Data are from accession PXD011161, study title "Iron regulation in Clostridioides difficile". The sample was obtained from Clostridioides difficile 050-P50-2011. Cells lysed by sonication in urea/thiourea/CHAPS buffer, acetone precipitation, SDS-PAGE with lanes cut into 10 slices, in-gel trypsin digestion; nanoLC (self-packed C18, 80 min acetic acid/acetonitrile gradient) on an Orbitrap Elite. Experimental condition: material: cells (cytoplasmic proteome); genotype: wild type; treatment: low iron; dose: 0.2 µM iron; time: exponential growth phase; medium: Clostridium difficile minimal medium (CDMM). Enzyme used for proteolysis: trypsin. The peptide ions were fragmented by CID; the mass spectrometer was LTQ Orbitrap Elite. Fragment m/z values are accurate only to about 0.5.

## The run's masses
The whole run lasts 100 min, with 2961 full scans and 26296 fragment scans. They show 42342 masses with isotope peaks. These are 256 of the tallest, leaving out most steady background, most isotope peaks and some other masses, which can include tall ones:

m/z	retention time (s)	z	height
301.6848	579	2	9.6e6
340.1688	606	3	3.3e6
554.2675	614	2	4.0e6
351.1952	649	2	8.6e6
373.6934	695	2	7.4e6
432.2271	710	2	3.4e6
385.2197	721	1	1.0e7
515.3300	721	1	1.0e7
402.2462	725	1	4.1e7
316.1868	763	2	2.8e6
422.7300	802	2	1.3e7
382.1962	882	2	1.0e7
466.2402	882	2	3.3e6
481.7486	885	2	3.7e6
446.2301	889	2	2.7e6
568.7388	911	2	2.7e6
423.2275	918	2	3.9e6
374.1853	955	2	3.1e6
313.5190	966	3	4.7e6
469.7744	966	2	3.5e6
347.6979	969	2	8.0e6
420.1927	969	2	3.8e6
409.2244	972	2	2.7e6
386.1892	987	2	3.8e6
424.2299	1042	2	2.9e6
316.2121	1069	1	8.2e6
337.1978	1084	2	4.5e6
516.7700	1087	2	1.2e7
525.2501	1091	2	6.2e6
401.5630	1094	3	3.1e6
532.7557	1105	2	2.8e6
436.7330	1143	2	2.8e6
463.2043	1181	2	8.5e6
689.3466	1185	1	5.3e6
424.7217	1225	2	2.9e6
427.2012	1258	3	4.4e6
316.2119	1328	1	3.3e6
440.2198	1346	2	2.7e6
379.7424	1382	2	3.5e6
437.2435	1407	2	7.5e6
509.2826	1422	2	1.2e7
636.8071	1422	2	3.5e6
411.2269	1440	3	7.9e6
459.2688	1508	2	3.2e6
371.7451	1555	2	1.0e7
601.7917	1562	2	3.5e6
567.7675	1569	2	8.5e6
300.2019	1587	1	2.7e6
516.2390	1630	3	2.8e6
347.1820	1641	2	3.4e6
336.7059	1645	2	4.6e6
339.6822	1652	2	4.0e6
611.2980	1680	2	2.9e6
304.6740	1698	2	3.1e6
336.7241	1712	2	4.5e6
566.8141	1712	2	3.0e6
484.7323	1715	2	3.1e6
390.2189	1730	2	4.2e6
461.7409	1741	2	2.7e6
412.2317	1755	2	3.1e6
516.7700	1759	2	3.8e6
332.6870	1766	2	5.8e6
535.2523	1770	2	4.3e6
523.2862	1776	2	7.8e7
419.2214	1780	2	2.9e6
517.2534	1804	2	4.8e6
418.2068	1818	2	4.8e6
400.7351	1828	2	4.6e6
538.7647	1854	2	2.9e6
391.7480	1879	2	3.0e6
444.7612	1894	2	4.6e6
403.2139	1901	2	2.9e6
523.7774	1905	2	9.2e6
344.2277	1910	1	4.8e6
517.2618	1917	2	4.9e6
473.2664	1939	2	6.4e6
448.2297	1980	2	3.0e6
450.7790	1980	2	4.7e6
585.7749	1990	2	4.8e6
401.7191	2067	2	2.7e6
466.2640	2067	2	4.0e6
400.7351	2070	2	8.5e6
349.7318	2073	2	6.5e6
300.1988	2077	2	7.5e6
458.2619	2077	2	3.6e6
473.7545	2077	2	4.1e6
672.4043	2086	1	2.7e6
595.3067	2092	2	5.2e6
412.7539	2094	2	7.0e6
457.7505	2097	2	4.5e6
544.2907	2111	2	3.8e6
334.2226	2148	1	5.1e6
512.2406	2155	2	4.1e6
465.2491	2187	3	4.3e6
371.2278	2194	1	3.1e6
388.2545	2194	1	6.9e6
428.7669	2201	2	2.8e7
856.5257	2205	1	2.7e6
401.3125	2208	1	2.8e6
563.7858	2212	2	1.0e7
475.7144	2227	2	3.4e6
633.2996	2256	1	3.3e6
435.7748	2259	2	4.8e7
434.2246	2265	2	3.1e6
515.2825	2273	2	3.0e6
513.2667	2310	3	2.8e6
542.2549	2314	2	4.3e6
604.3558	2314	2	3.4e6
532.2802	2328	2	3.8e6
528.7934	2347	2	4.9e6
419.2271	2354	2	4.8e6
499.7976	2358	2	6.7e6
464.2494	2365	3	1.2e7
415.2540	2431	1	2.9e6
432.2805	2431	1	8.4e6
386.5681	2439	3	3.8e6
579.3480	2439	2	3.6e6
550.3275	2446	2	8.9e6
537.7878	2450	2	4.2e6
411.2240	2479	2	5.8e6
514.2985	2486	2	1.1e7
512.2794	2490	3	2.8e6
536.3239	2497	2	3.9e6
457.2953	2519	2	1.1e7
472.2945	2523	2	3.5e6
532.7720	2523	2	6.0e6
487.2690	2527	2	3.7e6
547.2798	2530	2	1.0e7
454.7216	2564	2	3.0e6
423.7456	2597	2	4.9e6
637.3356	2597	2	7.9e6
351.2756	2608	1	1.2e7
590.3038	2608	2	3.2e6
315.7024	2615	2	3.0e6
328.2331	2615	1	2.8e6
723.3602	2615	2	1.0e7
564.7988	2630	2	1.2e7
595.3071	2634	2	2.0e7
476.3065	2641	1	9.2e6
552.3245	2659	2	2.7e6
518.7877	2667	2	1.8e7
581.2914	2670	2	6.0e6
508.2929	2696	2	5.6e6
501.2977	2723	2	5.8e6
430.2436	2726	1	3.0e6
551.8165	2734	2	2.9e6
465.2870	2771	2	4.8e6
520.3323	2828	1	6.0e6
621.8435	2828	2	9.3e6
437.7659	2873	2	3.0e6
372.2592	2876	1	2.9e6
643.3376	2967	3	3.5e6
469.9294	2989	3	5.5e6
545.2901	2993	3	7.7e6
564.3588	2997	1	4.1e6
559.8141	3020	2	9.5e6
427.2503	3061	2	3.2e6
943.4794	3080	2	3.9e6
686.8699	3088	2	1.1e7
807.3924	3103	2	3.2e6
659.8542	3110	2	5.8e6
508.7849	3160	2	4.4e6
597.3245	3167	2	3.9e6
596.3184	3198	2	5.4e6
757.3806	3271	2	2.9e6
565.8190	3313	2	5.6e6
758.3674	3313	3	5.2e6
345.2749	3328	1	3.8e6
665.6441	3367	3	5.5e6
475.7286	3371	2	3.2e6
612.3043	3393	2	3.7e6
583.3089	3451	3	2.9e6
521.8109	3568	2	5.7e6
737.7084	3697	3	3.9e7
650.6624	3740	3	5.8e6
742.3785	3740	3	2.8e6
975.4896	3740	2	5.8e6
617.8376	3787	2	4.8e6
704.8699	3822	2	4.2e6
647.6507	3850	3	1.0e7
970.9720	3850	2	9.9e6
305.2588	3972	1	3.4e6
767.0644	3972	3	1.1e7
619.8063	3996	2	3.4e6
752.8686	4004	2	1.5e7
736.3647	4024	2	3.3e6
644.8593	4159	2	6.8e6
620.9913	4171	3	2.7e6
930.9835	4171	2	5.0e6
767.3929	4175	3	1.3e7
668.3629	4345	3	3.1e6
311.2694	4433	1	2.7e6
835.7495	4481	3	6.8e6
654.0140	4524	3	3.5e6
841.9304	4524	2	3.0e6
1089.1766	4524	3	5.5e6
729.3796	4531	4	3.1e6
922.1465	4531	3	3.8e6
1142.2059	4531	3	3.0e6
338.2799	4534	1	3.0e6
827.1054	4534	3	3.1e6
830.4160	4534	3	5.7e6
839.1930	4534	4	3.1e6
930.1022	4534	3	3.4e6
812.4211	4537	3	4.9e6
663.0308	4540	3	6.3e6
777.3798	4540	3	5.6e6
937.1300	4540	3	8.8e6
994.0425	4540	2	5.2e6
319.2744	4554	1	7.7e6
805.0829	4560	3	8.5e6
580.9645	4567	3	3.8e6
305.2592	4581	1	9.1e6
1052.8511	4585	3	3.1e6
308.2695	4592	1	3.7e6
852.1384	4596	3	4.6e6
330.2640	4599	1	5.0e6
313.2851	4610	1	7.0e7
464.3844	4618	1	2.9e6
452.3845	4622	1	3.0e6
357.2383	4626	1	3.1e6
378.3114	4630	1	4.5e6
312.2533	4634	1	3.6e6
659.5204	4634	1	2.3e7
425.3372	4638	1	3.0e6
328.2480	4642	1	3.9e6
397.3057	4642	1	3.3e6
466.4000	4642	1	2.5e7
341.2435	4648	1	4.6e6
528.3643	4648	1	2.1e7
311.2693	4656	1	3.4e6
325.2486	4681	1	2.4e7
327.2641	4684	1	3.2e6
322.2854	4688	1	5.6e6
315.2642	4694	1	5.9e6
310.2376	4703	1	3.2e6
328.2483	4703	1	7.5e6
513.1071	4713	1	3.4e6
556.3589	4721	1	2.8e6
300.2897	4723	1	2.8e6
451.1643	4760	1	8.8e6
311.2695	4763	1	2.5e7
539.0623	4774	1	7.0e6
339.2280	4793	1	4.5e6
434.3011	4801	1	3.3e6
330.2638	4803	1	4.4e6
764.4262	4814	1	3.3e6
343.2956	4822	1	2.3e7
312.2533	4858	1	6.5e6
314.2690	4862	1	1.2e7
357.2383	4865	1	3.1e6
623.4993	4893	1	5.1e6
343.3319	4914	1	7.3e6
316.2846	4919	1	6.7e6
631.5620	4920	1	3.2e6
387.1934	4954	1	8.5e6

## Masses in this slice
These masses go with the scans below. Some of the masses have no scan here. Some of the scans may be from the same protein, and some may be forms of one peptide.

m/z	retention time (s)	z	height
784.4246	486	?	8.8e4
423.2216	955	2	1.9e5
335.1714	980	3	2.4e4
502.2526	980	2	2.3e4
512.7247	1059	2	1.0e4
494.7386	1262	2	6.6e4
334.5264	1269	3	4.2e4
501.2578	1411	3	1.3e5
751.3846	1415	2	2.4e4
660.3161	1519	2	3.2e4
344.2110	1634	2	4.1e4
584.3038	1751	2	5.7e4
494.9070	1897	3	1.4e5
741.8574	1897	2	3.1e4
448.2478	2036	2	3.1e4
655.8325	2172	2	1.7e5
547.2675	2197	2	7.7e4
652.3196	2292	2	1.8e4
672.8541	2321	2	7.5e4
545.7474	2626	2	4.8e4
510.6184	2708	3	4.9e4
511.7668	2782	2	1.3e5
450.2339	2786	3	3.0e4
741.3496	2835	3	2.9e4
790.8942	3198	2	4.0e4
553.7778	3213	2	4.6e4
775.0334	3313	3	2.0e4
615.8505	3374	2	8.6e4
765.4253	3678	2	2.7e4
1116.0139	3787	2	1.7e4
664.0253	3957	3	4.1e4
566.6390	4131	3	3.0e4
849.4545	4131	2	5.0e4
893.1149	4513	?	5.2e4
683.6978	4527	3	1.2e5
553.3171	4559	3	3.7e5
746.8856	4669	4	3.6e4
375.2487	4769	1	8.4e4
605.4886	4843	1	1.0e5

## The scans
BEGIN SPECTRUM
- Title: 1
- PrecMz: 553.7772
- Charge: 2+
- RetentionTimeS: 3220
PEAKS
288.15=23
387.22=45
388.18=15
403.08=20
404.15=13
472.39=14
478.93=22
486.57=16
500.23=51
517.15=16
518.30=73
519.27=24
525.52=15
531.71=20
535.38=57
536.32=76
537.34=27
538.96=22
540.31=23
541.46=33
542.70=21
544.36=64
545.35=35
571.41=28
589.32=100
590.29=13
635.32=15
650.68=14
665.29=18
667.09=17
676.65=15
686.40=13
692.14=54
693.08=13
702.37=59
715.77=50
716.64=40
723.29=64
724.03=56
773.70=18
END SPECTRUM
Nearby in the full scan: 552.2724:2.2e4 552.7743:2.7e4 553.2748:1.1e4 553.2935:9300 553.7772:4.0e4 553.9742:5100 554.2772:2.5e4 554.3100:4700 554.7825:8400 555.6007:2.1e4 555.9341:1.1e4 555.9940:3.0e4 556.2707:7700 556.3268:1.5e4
Peak annotations: 288.15 y(2); 518.30 y(4); 589.32 y(5); 702.37 y(6); 387.22 b(3)-H2O; 686.40 b(6)-H2O; 519.27 y(4) 13C; 590.29 y(5) 13C
Proposed peptides:
- EFQLADDIR - 99%

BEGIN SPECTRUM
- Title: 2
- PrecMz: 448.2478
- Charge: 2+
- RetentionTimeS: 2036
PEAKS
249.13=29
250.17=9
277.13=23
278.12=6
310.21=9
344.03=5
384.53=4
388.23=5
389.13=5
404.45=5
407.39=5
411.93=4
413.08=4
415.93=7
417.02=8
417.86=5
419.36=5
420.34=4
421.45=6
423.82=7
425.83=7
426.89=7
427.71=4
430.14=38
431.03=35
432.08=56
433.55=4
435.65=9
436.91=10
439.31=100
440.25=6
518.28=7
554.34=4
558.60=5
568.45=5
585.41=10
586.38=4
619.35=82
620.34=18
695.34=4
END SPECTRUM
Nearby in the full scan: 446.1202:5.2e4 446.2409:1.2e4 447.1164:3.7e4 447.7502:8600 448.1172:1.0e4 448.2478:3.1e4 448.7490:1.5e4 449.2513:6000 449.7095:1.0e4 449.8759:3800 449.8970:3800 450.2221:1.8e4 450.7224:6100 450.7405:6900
Peak annotations: 518.28 y(4); 619.35 y(5); 310.21 y(5)²⁺; 277.13 b(2); 249.13 a(2); 439.31 parent-H2O²⁺
Proposed peptides:
- YITEITR - 95%

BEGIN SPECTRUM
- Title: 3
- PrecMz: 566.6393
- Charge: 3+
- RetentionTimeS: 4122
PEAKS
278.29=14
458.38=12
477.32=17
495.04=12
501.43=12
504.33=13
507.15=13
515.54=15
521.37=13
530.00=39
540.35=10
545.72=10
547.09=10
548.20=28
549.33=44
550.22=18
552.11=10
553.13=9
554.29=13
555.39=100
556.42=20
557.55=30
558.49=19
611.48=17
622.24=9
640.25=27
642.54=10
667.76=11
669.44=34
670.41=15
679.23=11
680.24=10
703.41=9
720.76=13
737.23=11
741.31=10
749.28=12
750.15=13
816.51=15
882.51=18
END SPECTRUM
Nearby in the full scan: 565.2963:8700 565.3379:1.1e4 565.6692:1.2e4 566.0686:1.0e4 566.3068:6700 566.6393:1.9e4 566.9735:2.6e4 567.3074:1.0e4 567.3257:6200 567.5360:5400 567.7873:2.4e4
Peak annotations: 458.38 y(4); 555.39 y(5); 278.29 y(5)²⁺; 669.44 y(6); 816.51 y(7); 530.00 y(9)²⁺; 611.48 y(10)²⁺; 477.32 b(4); 882.51 b(7); 515.54 b(8)²⁺; 556.42 y(5) 13C; 670.41 y(6) 13C
Proposed peptides:
- ISYLYNQFNPAVLR - 99%

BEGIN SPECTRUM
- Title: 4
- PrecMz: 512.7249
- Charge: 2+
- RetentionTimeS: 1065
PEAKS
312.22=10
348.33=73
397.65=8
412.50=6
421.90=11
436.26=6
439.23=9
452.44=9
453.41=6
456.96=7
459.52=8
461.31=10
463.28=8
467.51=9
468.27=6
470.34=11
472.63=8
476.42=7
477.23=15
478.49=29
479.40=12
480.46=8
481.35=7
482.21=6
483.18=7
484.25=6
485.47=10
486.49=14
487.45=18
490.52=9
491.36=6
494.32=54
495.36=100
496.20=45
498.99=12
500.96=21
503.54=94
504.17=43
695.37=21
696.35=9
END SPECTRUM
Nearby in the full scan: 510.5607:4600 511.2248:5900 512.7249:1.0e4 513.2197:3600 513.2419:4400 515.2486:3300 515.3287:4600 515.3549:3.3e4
Peak annotations: none
Proposed peptides: unassigned

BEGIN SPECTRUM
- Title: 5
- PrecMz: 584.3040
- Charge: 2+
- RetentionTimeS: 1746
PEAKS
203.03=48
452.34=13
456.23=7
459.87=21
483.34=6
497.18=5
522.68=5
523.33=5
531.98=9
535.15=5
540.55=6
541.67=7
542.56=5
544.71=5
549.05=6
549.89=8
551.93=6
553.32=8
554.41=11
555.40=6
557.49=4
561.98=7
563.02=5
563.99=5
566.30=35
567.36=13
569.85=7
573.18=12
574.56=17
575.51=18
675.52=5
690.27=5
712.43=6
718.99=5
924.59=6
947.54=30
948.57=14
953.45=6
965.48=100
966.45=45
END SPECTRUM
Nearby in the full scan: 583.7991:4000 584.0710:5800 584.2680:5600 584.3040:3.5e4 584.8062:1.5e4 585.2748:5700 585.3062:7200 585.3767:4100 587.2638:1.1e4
Peak annotations: none
Proposed peptides: no confident match

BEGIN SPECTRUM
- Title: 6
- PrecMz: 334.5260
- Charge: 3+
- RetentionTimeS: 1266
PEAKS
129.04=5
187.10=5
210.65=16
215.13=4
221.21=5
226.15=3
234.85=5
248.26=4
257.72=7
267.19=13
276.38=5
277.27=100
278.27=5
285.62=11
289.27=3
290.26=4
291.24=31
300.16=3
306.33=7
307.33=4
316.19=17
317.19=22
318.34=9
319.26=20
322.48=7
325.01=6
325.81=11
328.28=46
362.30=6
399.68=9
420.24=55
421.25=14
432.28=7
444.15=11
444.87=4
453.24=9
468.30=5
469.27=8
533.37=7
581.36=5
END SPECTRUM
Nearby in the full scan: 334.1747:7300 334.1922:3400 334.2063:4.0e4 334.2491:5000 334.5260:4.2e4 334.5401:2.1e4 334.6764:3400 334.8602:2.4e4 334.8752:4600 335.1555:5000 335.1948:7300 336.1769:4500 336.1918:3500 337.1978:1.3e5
Peak annotations: 319.26 y(3); 432.28 y(4); 533.37 y(5); 267.19 y(5)²⁺; 469.27 b(5); 285.62 b(6)²⁺; 399.68 b(8)²⁺ or y(8)-H2O²⁺
Proposed peptides:
- GKPSVTLDGK - 95%

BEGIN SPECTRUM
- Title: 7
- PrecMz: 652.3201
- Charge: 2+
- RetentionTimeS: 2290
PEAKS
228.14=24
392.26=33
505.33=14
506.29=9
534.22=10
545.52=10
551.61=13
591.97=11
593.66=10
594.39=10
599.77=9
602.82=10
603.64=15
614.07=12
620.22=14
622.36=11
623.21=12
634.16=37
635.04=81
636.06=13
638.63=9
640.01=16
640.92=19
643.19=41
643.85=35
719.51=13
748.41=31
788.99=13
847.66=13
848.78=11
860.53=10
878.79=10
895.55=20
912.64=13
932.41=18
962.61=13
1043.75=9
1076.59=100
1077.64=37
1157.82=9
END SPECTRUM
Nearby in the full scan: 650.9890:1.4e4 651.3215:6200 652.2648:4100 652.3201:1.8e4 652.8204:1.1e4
Peak annotations: 392.26 y(3); 505.33 y(4); 634.16 y(5); 748.41 y(6); 847.66 y(7); 962.61 y(8); 1076.59 y(9); 602.82 y(10)²⁺; 228.14 b(2); 912.64 b(8); 1043.75 b(9); 1157.82 b(10); 895.55 b(8)-NH3; 643.19 parent-H2O²⁺; 1077.64 y(9) 13C
Proposed peptides:
- VQNDVNEIMNK - 99%

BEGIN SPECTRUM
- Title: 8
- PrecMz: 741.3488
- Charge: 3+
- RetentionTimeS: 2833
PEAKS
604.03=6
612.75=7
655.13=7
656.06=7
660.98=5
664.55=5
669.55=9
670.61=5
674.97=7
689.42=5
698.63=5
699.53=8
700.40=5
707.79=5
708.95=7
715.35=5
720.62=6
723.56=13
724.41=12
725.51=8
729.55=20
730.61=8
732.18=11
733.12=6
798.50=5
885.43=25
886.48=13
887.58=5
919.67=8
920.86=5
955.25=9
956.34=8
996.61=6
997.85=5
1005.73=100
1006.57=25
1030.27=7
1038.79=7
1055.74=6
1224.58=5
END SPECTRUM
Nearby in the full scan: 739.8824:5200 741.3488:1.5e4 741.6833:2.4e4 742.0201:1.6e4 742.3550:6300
Peak annotations: 699.53 y(5); 885.43 y(7); 1055.74 y(9); 919.67 y(16)²⁺; 955.25 y(17)²⁺; 1005.73 y(18)²⁺; 729.55 b(7); 1224.58 b(12); 669.55 b(13)²⁺; 730.61 b(7) 13C; 886.48 y(7) 13C
Proposed peptides:
- LVTAQDTHGEDGIGENFYQK - 90%

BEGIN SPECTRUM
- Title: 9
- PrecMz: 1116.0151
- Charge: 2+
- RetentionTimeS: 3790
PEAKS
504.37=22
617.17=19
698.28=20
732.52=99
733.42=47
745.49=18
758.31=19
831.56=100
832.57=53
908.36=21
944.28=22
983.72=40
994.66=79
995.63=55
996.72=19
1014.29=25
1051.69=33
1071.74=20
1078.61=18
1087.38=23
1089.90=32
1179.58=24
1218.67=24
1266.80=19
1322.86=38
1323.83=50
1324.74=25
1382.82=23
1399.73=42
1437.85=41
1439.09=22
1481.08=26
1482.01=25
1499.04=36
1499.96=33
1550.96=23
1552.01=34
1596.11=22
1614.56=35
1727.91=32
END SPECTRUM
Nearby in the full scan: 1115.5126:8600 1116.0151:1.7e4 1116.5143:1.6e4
Peak annotations: 504.37 y(4); 732.52 y(6); 831.56 y(7); 994.66 y(8); 1322.86 y(12); 1437.85 y(13); 1550.96 y(14); 983.72 y(18)²⁺; 908.36 b(8); 1399.73 b(13); 1218.67 b(12)-H2O; 1382.82 b(13)-NH3; 733.42 y(6) 13C; 832.57 y(7) 13C; 995.63 y(8) 13C
Proposed peptides:
- YTGNDELDGSALYVDINENK isolated at M+1 - 90%

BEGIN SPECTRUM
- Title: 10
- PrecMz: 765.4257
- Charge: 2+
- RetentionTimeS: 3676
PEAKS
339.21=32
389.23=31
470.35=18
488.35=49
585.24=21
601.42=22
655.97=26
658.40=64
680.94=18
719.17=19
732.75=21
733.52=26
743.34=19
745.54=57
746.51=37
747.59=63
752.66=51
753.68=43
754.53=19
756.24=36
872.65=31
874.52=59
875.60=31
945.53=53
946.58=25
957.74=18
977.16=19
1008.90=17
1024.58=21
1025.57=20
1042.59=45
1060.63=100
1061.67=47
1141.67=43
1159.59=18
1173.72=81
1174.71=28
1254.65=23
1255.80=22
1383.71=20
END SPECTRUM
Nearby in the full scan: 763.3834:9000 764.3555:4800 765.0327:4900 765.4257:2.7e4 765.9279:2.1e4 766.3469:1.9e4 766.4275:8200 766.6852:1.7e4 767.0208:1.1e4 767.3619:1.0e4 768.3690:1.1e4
Peak annotations: 389.23 y(3); 488.35 y(4); 601.42 y(5); 658.40 y(6); 745.54 y(7); 874.52 y(8); 945.53 y(9); 1060.63 y(10); 1173.72 y(11); 470.35 b(5); 585.24 b(6); 1042.59 b(11); 1141.67 b(12); 1254.65 b(13); 1383.71 b(14); 339.21 b(4)-H2O; 1024.58 b(11)-H2O; 756.24 parent-H2O²⁺; 875.60 y(8) 13C; 946.58 y(9) 13C; 1061.67 y(10) 13C; 1174.71 y(11) 13C; 1255.80 b(13) 13C
Proposed peptides:
- GISVIDAESGIVIEK - 99%

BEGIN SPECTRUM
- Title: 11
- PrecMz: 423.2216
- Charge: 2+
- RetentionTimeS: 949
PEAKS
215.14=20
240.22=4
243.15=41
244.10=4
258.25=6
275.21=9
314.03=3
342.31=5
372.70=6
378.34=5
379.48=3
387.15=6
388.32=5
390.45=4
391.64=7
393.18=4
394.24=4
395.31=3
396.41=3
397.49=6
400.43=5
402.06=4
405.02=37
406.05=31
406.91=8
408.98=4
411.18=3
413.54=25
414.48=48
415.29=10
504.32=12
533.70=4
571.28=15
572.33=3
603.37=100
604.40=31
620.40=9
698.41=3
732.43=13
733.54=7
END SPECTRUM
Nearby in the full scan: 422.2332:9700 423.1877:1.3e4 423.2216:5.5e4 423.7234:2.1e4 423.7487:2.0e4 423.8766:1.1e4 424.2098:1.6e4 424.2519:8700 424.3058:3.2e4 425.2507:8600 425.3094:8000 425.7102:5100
Peak annotations: 275.21 y(2); 504.32 y(4); 603.37 y(5); 732.43 y(6); 243.15 b(2); 342.31 b(3); 571.28 b(5); 258.25 y(2)-NH3; 215.14 a(2); 414.48 parent-H2O²⁺; 572.33 b(5) 13C; 604.40 y(5) 13C; 733.54 y(6) 13C
Proposed peptides:
- IEVNDQK - 99%

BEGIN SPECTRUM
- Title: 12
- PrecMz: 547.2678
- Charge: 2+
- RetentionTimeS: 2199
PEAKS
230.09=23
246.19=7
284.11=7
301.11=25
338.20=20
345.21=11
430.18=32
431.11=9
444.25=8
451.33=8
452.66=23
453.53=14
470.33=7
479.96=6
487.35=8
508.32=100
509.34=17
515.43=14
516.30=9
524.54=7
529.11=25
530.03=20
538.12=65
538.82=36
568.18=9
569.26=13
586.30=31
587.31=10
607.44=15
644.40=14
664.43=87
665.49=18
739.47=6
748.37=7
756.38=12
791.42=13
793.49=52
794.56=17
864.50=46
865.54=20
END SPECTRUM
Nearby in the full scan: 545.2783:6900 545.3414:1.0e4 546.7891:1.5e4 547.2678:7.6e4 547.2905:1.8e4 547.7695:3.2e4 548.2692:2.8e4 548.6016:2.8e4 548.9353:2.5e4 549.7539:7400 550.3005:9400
Peak annotations: 338.20 y(2); 451.33 y(3); 508.32 y(4); 607.44 y(5); 664.43 y(6); 793.49 y(7); 864.50 y(8); 230.09 b(2); 301.11 b(3); 430.18 b(4); 487.35 b(5); 586.30 b(6); 756.38 b(8); 284.11 b(3)-NH3; 470.33 b(5)-NH3; 568.18 b(6)-H2O; 569.26 b(6)-NH3; 739.47 b(8)-NH3; 538.12 parent-H2O²⁺; 431.11 b(4) 13C; 509.34 y(4) 13C; 587.31 b(6) 13C; 665.49 y(6) 13C; 794.56 y(7) 13C; 865.54 y(8) 13C
Proposed peptides:
- NDAEGVGLYR - 99%

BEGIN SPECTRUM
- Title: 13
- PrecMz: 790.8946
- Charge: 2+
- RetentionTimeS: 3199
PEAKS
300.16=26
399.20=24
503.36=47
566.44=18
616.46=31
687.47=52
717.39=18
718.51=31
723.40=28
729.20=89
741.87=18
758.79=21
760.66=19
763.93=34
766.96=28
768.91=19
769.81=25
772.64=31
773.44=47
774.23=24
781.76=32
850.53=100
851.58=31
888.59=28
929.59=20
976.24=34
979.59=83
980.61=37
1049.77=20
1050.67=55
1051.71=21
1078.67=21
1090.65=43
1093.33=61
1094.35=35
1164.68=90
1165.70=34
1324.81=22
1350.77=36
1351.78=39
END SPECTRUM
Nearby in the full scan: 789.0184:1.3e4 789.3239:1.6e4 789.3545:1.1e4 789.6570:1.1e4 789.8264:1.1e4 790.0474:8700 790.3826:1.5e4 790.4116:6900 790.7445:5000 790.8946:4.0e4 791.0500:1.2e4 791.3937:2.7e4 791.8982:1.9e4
Peak annotations: 503.36 y(4); 616.46 y(5); 687.47 y(6); 850.53 y(7); 979.59 y(8); 1050.67 y(9); 1164.68 y(10); 1350.77 y(12); 1078.67 b(10); 300.16 b(3)-H2O; 399.20 b(4)-H2O; 781.76 parent-H2O²⁺; 851.58 y(7) 13C; 980.61 y(8) 13C; 1051.71 y(9) 13C; 1165.70 y(10) 13C; 1351.78 y(12) 13C
Proposed peptides:
- TESVNAEYALNEIK - 99%

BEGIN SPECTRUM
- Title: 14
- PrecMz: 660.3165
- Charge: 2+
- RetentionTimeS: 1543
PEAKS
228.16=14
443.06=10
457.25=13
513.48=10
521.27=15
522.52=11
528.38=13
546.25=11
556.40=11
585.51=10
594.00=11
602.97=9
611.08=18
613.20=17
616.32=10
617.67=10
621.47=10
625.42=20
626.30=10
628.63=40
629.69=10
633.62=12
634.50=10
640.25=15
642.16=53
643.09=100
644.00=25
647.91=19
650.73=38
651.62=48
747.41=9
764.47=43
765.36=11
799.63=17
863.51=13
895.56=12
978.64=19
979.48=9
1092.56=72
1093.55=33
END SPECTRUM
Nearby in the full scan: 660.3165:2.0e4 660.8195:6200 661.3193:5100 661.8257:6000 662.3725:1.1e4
Against scan 7, the neutral mass is about 15.99 Da heavier. Recurring here: that scan's b(2). Shifted by that mass: scan 7's y(4) to 521.27, y(6) to 764.47, y(7) to 863.51, y(8) to 978.64, y(9) to 1092.56.
Peak annotations: 521.27 y(4); 764.47 y(6); 863.51 y(7); 978.64 y(8); 1092.56 y(9); 611.08 y(10)²⁺; 228.16 b(2); 457.25 b(4); 556.40 b(5); 799.63 b(7); 747.41 y(6)-NH3; 895.56 b(8)-NH3; 528.38 a(5); 651.62 parent-H2O²⁺; 765.36 y(6) 13C; 979.48 y(8) 13C; 1093.55 y(9) 13C
Proposed peptides:
- VQNDVNEIM(+15.99)NK - 99%

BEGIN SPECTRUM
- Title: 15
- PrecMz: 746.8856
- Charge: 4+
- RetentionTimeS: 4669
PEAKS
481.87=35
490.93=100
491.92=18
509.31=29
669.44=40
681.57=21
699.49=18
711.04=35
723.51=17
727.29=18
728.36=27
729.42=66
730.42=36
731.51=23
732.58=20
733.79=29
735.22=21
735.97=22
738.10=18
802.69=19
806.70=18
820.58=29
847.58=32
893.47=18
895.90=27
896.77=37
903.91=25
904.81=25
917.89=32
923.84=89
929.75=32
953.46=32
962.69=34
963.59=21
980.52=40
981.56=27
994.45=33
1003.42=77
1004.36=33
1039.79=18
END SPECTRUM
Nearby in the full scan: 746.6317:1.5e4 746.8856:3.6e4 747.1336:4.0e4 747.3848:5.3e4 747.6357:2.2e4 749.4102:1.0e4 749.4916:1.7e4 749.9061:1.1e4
Peak annotations: 509.31 y(4); 980.52 y(9); 490.93 y(9)²⁺; 929.75 y(26)³⁺; 895.90 b(17)²⁺; 1003.42 b(19)²⁺; 962.69 y(27)³⁺ or y(18)-H2O²⁺; 981.56 y(9) 13C
Proposed peptides:
- VVDLSALSEEVVLIAHDLTPSDTATM(+15.99)NK - 90%

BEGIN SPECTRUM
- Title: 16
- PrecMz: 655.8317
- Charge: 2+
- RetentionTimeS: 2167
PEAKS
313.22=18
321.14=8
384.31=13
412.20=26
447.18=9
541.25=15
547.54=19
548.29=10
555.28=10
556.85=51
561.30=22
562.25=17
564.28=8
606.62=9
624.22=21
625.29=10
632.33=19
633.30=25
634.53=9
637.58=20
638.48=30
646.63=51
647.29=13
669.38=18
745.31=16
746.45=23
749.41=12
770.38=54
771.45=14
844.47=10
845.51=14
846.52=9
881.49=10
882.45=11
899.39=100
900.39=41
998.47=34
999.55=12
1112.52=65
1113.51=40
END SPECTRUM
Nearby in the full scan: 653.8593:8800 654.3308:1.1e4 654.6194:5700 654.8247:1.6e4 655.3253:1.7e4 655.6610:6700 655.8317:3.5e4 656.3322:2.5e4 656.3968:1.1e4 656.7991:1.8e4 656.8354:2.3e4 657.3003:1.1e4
Peak annotations: 321.14 y(3); 555.28 y(5); 669.38 y(6); 770.38 y(7); 899.39 y(8); 998.47 y(9); 1112.52 y(10); 556.85 y(10)²⁺; 313.22 b(3); 412.20 b(4); 541.25 b(5); 384.31 a(4); 646.63 parent-H2O²⁺; 771.45 y(7) 13C; 900.39 y(8) 13C; 999.55 y(9) 13C; 1113.51 y(10) 13C
Proposed peptides:
- VVNVETNSFSSK - 99%

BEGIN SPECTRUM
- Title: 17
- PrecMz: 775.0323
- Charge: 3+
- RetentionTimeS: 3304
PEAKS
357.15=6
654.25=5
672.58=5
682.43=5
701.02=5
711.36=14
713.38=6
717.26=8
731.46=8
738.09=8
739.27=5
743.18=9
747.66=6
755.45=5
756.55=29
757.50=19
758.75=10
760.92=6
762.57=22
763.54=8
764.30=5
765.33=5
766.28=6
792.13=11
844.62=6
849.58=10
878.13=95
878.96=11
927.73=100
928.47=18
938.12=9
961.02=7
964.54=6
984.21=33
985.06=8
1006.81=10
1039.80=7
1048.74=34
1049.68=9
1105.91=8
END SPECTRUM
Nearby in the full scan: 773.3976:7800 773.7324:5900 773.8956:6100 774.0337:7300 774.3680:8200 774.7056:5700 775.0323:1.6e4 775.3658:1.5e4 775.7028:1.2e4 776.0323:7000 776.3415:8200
Peak annotations: 756.55 y(13)²⁺; 792.13 y(14)²⁺; 849.58 y(15)²⁺; 878.13 y(16)²⁺; 927.73 y(17)²⁺; 984.21 y(18)²⁺; 1048.74 y(19)²⁺; 357.15 b(3); 654.25 y(6)-NH3; 701.02 b(13)-H2O²⁺; 713.38 a(7)
Proposed peptides:
- INEIVGDANYDLTAYNHEGSK - 90%

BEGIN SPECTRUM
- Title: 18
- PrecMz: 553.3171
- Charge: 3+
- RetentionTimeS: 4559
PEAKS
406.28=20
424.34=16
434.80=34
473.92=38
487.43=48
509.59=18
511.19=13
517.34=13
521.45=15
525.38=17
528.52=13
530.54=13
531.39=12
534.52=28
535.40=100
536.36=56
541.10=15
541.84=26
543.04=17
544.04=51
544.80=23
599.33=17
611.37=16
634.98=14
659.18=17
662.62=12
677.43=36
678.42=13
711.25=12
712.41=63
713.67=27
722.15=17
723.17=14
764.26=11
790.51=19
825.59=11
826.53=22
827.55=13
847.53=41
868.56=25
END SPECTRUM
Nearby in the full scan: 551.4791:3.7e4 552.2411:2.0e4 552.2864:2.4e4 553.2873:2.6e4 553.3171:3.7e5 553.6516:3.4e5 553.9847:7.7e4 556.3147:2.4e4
Peak annotations: 677.43 y(6); 790.51 y(7); 847.53 y(8); 424.34 y(8)²⁺; 473.92 y(9)²⁺; 530.54 y(10)²⁺; 599.33 b(6); 712.41 b(7); 406.28 b(8)²⁺; 868.56 b(9); 434.80 b(9)²⁺; 662.62 b(13)²⁺; 678.42 y(6) 13C
Proposed peptides:
- TLEIAAIVGLNDITSK - 90%

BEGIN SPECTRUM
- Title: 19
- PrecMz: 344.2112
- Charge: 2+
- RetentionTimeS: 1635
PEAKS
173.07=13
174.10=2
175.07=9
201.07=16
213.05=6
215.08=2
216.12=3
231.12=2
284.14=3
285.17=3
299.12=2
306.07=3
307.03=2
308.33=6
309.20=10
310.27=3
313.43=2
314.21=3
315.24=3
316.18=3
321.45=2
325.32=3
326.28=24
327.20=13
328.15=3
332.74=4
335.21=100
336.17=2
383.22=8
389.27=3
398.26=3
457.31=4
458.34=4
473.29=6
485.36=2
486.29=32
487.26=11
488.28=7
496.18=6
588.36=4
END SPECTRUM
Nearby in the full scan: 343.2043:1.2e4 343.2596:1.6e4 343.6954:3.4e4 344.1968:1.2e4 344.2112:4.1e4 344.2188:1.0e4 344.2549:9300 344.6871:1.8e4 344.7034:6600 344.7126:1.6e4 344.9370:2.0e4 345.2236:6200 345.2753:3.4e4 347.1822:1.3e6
Peak annotations: none
Proposed peptides: none found

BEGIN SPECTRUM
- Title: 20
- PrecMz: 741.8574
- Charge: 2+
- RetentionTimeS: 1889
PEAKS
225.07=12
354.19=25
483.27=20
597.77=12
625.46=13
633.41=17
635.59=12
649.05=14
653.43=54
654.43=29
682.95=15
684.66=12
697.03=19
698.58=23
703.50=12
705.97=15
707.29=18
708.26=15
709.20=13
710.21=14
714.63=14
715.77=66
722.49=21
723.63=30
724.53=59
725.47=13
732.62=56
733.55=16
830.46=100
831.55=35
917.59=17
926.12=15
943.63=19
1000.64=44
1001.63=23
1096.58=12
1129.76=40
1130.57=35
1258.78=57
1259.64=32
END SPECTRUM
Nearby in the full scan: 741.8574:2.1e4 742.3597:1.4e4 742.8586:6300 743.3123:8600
Peak annotations: 830.46 y(8); 943.63 y(9); 1000.64 y(10); 1129.76 y(11); 1258.78 y(12); 698.58 y(13)²⁺; 225.07 b(2); 354.19 b(3); 483.27 b(4); 653.43 b(6); 633.41 b(12)²⁺; 722.49 b(7)-H2O; 625.46 a(6); 732.62 parent-H2O²⁺; 654.43 b(6) 13C; 831.55 y(8) 13C; 1001.63 y(10) 13C; 1130.57 y(11) 13C; 1259.64 y(12) 13C
Proposed peptides:
- SHEEGISPEEVAAK - 99%

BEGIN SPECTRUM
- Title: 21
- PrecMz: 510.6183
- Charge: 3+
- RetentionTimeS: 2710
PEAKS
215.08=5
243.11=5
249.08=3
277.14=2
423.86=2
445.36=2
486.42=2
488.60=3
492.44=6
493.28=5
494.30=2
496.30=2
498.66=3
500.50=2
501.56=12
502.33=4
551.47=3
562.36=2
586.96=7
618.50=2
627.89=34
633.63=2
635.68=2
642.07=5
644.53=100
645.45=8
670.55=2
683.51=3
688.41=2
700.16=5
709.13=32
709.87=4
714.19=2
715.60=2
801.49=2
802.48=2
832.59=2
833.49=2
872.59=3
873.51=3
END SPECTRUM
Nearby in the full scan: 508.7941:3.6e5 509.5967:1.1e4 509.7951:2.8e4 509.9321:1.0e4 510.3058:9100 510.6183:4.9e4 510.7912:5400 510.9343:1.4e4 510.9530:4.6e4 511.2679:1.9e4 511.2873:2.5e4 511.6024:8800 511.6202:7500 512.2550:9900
Peak annotations: 501.56 y(9)²⁺; 551.47 y(10)²⁺; 644.53 y(12)²⁺; 709.13 y(13)²⁺; 243.11 b(2)
Proposed peptides:
- LEDAVAVSKEELVK - 99%

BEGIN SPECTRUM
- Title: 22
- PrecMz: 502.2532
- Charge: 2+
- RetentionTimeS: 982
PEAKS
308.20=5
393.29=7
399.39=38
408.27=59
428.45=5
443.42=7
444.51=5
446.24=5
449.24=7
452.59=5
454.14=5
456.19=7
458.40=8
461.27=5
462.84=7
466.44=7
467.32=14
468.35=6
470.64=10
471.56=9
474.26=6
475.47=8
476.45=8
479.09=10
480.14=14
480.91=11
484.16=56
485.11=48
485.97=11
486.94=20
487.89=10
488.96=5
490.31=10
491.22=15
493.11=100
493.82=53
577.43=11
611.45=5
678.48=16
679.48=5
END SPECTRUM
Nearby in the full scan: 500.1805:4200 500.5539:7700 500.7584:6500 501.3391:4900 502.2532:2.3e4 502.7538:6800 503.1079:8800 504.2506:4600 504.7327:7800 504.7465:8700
Peak annotations: 393.29 y(3); 577.43 y(5); 678.48 y(6); 408.27 y(7)²⁺; 611.45 b(6); 308.20 b(3)-H2O; 493.11 parent-H2O²⁺; 679.48 y(6) 13C
Proposed peptides:
- TSHTAIMSR - 95%

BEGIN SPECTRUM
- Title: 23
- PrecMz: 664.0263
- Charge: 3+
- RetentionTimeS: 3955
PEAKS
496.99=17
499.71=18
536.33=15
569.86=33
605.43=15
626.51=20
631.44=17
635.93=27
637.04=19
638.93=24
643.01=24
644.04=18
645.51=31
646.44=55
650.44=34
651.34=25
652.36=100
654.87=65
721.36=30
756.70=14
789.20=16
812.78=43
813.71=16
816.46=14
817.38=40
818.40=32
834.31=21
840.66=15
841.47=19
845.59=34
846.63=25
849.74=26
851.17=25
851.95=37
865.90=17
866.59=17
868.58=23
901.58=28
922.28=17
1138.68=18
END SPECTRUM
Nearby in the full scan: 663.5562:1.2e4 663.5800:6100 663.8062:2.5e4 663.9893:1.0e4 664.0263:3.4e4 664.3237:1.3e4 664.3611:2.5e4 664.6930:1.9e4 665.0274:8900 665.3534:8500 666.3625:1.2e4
Peak annotations: 901.58 y(8); 499.71 y(9)²⁺; 756.70 y(15)²⁺; 812.78 y(16)²⁺; 721.36 b(7); 834.31 b(8); 496.99 b(10)²⁺; 865.90 b(17)²⁺; 626.51 y(12)-H2O²⁺; 816.46 b(8)-H2O; 817.38 b(8)-NH3; 536.33 b(11)-H2O²⁺
Proposed peptides:
- HVELAGNIGTPNDIEGLIK - 90%

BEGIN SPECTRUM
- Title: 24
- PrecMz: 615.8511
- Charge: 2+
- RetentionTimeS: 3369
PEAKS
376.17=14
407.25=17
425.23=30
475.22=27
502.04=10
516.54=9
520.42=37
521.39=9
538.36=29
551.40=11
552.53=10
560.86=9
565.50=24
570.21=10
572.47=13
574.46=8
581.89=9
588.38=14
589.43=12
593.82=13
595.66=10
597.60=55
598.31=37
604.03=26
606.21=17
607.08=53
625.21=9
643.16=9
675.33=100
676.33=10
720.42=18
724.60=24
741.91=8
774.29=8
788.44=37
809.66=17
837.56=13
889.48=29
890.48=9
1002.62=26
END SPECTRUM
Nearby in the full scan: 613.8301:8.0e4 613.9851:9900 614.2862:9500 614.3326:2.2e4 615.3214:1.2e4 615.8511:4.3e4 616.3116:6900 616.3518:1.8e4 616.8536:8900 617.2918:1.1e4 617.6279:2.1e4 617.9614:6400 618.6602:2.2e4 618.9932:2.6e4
Peak annotations: 376.17 y(3); 475.22 y(4); 588.38 y(5); 675.33 y(6); 788.44 y(7); 889.48 y(8); 1002.62 y(9); 551.40 y(10)²⁺; 425.23 b(4)-H2O; 538.36 b(5)-H2O; 837.56 b(8)-H2O; 607.08 parent-H2O²⁺; 676.33 y(6) 13C; 890.48 y(8) 13C
Proposed peptides:
- EVLTISIVDNK - 99%

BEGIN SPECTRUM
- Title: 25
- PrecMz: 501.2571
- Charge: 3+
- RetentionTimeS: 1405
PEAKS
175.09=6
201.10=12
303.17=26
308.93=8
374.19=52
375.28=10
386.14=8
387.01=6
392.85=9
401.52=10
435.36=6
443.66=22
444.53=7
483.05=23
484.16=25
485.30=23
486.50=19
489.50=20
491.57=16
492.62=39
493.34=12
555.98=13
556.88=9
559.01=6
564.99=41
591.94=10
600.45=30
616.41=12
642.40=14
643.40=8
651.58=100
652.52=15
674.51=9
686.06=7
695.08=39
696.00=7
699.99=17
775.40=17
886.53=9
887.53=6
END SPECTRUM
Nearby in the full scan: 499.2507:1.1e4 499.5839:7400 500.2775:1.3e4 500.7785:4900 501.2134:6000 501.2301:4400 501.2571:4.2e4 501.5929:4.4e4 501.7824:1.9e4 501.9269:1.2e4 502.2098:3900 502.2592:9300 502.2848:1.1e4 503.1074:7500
Peak annotations: 175.09 y(1); 303.17 y(3); 374.19 y(4); 616.41 y(6); 308.93 y(6)²⁺; 559.01 y(10)²⁺; 651.58 y(12)²⁺; 695.08 y(13)²⁺; 201.10 b(2); 886.53 b(8); 443.66 b(8)²⁺; 564.99 b(10)²⁺; 600.45 b(11)²⁺; 686.06 y(13)-H2O²⁺; 555.98 b(10)-H2O²⁺; 642.40 b(6) or y(12)-H2O²⁺; 375.28 y(4) 13C; 887.53 b(8) 13C
Proposed peptides:
- LSGQKQEDLEAGAR - 99%

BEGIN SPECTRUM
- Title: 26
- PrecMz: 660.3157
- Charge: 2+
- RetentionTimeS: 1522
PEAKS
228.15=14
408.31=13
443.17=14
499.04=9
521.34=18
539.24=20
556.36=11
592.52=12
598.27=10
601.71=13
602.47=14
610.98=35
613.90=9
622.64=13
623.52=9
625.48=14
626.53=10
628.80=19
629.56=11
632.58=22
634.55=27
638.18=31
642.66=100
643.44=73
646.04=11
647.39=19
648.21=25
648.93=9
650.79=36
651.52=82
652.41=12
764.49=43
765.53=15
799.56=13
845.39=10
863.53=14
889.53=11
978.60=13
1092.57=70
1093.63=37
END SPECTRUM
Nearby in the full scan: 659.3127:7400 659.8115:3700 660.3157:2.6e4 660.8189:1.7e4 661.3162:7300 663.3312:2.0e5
Same precursor as scan 14 and at about the same time. Shared peaks include scan 14's b(5), b(7), y(4), y(6), y(7), y(8), y(9) and y(10)²⁺.
Peak annotations: 408.31 y(3); 521.34 y(4); 764.49 y(6); 863.53 y(7); 978.60 y(8); 1092.57 y(9); 610.98 y(10)²⁺; 228.15 b(2); 556.36 b(5); 799.56 b(7); 539.24 b(5)-NH3; 651.52 parent-H2O²⁺; 765.53 y(6) 13C; 1093.63 y(9) 13C
Proposed peptides:
- VQNDVNEIM(+15.99)NK - 99%

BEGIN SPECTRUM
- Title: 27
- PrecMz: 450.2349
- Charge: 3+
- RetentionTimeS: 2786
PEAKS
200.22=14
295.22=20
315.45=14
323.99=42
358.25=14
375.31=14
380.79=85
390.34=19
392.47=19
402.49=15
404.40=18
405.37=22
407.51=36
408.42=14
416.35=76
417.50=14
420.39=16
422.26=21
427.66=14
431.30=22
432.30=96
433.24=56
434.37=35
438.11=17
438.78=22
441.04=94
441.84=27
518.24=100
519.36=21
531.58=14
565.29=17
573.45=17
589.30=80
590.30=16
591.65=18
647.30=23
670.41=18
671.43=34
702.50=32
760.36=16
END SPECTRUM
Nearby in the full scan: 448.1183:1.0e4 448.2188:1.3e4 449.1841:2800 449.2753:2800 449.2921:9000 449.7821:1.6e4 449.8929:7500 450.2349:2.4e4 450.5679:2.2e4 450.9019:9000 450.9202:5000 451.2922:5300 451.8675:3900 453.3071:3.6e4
Relative to scan 1, this peptide measures about 242.14 Da heavier. The peaks in common include scan 1's y(4), y(5) and y(6).
Peak annotations: 518.24 y(4); 589.30 y(5); 295.22 y(5)²⁺; 702.50 y(6); 647.30 b(5); 323.99 b(5)²⁺; 760.36 b(6); 380.79 b(6)²⁺; 416.35 b(7)²⁺; 531.58 b(9)²⁺; 519.36 y(4) 13C; 590.30 y(5) 13C
Proposed peptides:
- NKEFQLADDIR - 95%

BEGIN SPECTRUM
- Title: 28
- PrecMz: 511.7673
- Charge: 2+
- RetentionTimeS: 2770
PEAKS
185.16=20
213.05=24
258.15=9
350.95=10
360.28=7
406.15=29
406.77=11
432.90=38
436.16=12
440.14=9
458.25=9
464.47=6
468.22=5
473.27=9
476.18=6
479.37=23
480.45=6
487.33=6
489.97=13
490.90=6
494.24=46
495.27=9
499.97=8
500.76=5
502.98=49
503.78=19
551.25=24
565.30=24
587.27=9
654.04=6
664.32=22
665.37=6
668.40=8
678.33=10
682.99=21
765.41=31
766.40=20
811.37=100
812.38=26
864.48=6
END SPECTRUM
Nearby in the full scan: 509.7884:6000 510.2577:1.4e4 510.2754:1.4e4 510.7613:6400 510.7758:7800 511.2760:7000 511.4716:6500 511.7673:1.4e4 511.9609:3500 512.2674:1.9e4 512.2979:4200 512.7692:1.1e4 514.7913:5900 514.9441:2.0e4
Peak annotations: 436.16 y(3); 565.30 y(4); 678.33 y(5); 765.41 y(6); 864.48 y(7); 432.90 y(7)²⁺; 468.22 y(8)²⁺; 258.15 b(3); 458.25 b(5); 587.27 b(6); 440.14 b(5)-H2O; 502.98 parent-H2O²⁺
Proposed peptides:
- SAVSLENFR - 99%

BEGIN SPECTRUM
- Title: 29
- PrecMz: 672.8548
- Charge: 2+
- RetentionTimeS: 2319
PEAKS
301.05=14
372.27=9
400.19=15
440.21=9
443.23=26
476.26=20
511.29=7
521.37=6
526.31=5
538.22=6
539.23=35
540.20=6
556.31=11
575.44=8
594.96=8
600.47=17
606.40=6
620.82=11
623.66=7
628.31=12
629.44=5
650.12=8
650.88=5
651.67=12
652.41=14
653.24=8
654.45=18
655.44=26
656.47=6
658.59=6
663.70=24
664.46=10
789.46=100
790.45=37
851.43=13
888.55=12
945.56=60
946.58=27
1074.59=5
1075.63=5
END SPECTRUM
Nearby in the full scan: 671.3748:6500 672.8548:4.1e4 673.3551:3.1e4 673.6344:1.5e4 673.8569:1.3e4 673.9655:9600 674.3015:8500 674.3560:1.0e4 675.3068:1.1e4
Peak annotations: none
Proposed peptides: not identified

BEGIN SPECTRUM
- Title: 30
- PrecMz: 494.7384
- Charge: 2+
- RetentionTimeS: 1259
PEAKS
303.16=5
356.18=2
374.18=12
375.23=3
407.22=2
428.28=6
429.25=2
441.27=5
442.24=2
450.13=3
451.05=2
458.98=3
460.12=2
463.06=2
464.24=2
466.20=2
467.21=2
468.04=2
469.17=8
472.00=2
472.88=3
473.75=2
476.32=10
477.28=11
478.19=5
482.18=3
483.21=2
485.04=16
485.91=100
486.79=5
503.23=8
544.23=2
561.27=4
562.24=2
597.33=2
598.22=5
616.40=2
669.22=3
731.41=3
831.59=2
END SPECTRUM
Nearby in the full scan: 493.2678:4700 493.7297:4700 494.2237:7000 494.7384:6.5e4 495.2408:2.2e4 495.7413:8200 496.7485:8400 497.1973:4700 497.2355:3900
Peak annotations: 303.16 y(3); 374.18 y(4); 503.23 y(5); 731.41 y(7); 469.17 b(4)-NH3; 669.22 b(6)-NH3; 485.91 parent-H2O²⁺; 375.23 y(4) 13C
Proposed peptides:
- QEDLEAGAR - 99%

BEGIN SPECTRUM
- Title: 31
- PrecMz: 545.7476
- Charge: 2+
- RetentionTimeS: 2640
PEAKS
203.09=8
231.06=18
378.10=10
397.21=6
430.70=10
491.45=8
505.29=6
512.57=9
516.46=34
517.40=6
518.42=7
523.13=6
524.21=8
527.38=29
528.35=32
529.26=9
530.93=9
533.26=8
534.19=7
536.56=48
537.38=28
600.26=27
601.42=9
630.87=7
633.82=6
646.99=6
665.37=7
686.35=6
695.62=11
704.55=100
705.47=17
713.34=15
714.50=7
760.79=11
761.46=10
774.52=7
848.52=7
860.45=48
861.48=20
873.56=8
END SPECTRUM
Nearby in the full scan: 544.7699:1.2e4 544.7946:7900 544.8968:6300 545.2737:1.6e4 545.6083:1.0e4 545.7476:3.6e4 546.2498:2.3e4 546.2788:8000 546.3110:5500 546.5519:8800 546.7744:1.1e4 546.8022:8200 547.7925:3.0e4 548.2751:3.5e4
Peak annotations: 600.26 y(4); 713.34 y(5); 860.45 y(6); 430.70 y(6)²⁺; 231.06 b(2); 378.10 b(3); 203.09 a(2); 536.56 parent-H2O²⁺; 601.42 y(4) 13C; 714.50 y(5) 13C; 861.48 y(6) 13C
Proposed peptides:
- TEFLYM(+15.99)DR - 90%

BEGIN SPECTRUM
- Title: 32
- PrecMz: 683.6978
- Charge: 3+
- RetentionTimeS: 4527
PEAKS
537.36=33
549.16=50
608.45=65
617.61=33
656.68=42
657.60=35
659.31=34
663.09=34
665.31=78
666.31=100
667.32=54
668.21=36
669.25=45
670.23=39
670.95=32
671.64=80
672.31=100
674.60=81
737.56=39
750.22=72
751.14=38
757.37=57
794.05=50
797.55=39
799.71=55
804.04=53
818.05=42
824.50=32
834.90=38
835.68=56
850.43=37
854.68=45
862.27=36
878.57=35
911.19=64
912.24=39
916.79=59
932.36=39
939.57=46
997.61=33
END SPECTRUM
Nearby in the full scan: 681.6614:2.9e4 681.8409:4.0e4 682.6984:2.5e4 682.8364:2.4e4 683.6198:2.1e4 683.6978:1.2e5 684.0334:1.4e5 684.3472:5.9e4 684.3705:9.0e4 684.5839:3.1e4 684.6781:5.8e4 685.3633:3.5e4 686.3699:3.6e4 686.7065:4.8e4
Peak annotations: 608.45 y(6); 737.56 y(7); 824.50 y(8); 939.57 y(9); 911.19 y(17)²⁺; 997.61 b(9); 750.22 b(14)²⁺; 799.71 b(15)²⁺; 916.79 b(17)²⁺; 797.55 b(7) or y(15)²⁺
Proposed peptides:
- EVVKEVLAELDSEGVAYAK - 99%

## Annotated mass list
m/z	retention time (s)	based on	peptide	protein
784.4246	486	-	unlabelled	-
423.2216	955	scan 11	IEVNDQK	cysS
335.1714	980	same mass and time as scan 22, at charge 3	TSHTAIMSR	ptsI
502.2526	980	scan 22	TSHTAIMSR	ptsI
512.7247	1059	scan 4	unlabelled	-
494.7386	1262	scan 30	QEDLEAGAR	cysS
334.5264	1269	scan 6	GKPSVTLDGK	ptsI
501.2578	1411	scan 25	LSGQKQEDLEAGAR	cysS
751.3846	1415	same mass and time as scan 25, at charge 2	LSGQKQEDLEAGAR	cysS
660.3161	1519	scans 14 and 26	VQNDVNEIM(+15.99)NK	Lipoprotein (Q18AT3)
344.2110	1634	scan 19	unlabelled	-
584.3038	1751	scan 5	unlabelled	-
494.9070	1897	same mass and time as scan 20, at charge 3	SHEEGISPEEVAAK	cysS
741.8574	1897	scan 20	SHEEGISPEEVAAK	cysS
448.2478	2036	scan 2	YITEITR	iunH
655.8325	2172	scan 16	VVNVETNSFSSK	Lipoprotein (Q18AT3)
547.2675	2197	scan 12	NDAEGVGLYR	ptsI
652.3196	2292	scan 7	VQNDVNEIMNK	Lipoprotein (Q18AT3)
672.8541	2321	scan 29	unlabelled	-
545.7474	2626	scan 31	TEFLYM(+15.99)DR	ptsI
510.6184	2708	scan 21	LEDAVAVSKEELVK	ptsI
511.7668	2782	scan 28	SAVSLENFR	Lipoprotein (Q18AT3)
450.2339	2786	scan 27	NKEFQLADDIR	cysS
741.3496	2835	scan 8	LVTAQDTHGEDGIGENFYQK	iunH
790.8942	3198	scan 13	TESVNAEYALNEIK	ptsI
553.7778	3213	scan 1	EFQLADDIR	cysS
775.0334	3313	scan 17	INEIVGDANYDLTAYNHEGSK	Lipoprotein (Q18AT3)
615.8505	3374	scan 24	EVLTISIVDNK	Lipoprotein (Q18AT3)
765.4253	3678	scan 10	GISVIDAESGIVIEK	Lipoprotein (Q18AT3)
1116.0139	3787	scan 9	YTGNDELDGSALYVDINENK isolated at M+1	Lipoprotein (Q18AT3)
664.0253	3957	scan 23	HVELAGNIGTPNDIEGLIK	ptsI
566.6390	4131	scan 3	ISYLYNQFNPAVLR	ptsI
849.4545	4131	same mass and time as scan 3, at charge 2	ISYLYNQFNPAVLR	ptsI
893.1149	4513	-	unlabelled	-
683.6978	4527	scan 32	EVVKEVLAELDSEGVAYAK	ptsI
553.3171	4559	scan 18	TLEIAAIVGLNDITSK	ptsI
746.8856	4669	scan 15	VVDLSALSEEVVLIAHDLTPSDTATM(+15.99)NK	ptsI
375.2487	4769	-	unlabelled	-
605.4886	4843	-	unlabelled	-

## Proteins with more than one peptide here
- Scans 1, 11, 20, 25, 27 and 30: 6 peptides of Cysteine--tRNA ligase (cysS, Q18CD5). These scans cover residues 77-90, 153-173 and 433-443 of its 465 residues.
- Scans 2 and 8: 2 peptides of Nucleoside hydrolase, IUNH family (iunH, A0AAX3H2G3). These scans cover residues 76-95 and 217-223 of its 322 residues.
- Scans 3, 6, 12, 13, 15, 18, 21, 22, 23, 31 and 32: 11 peptides of Phosphoenolpyruvate-protein phosphotransferase (ptsI, A0AB74R592). These scans cover residues 42-55, 94-107, 145-172, 186-210, 257-303, 403-421 and 469-482 of its 570 residues.
- Scans 7, 9, 10, 14, 16, 17, 24, 26 and 28: 7 peptides of Lipoprotein (CD630_10800, Q18AT3). These scans cover residues 44-54, 100-146, 152-160, 175-195 and 212-222 of its 244 residues.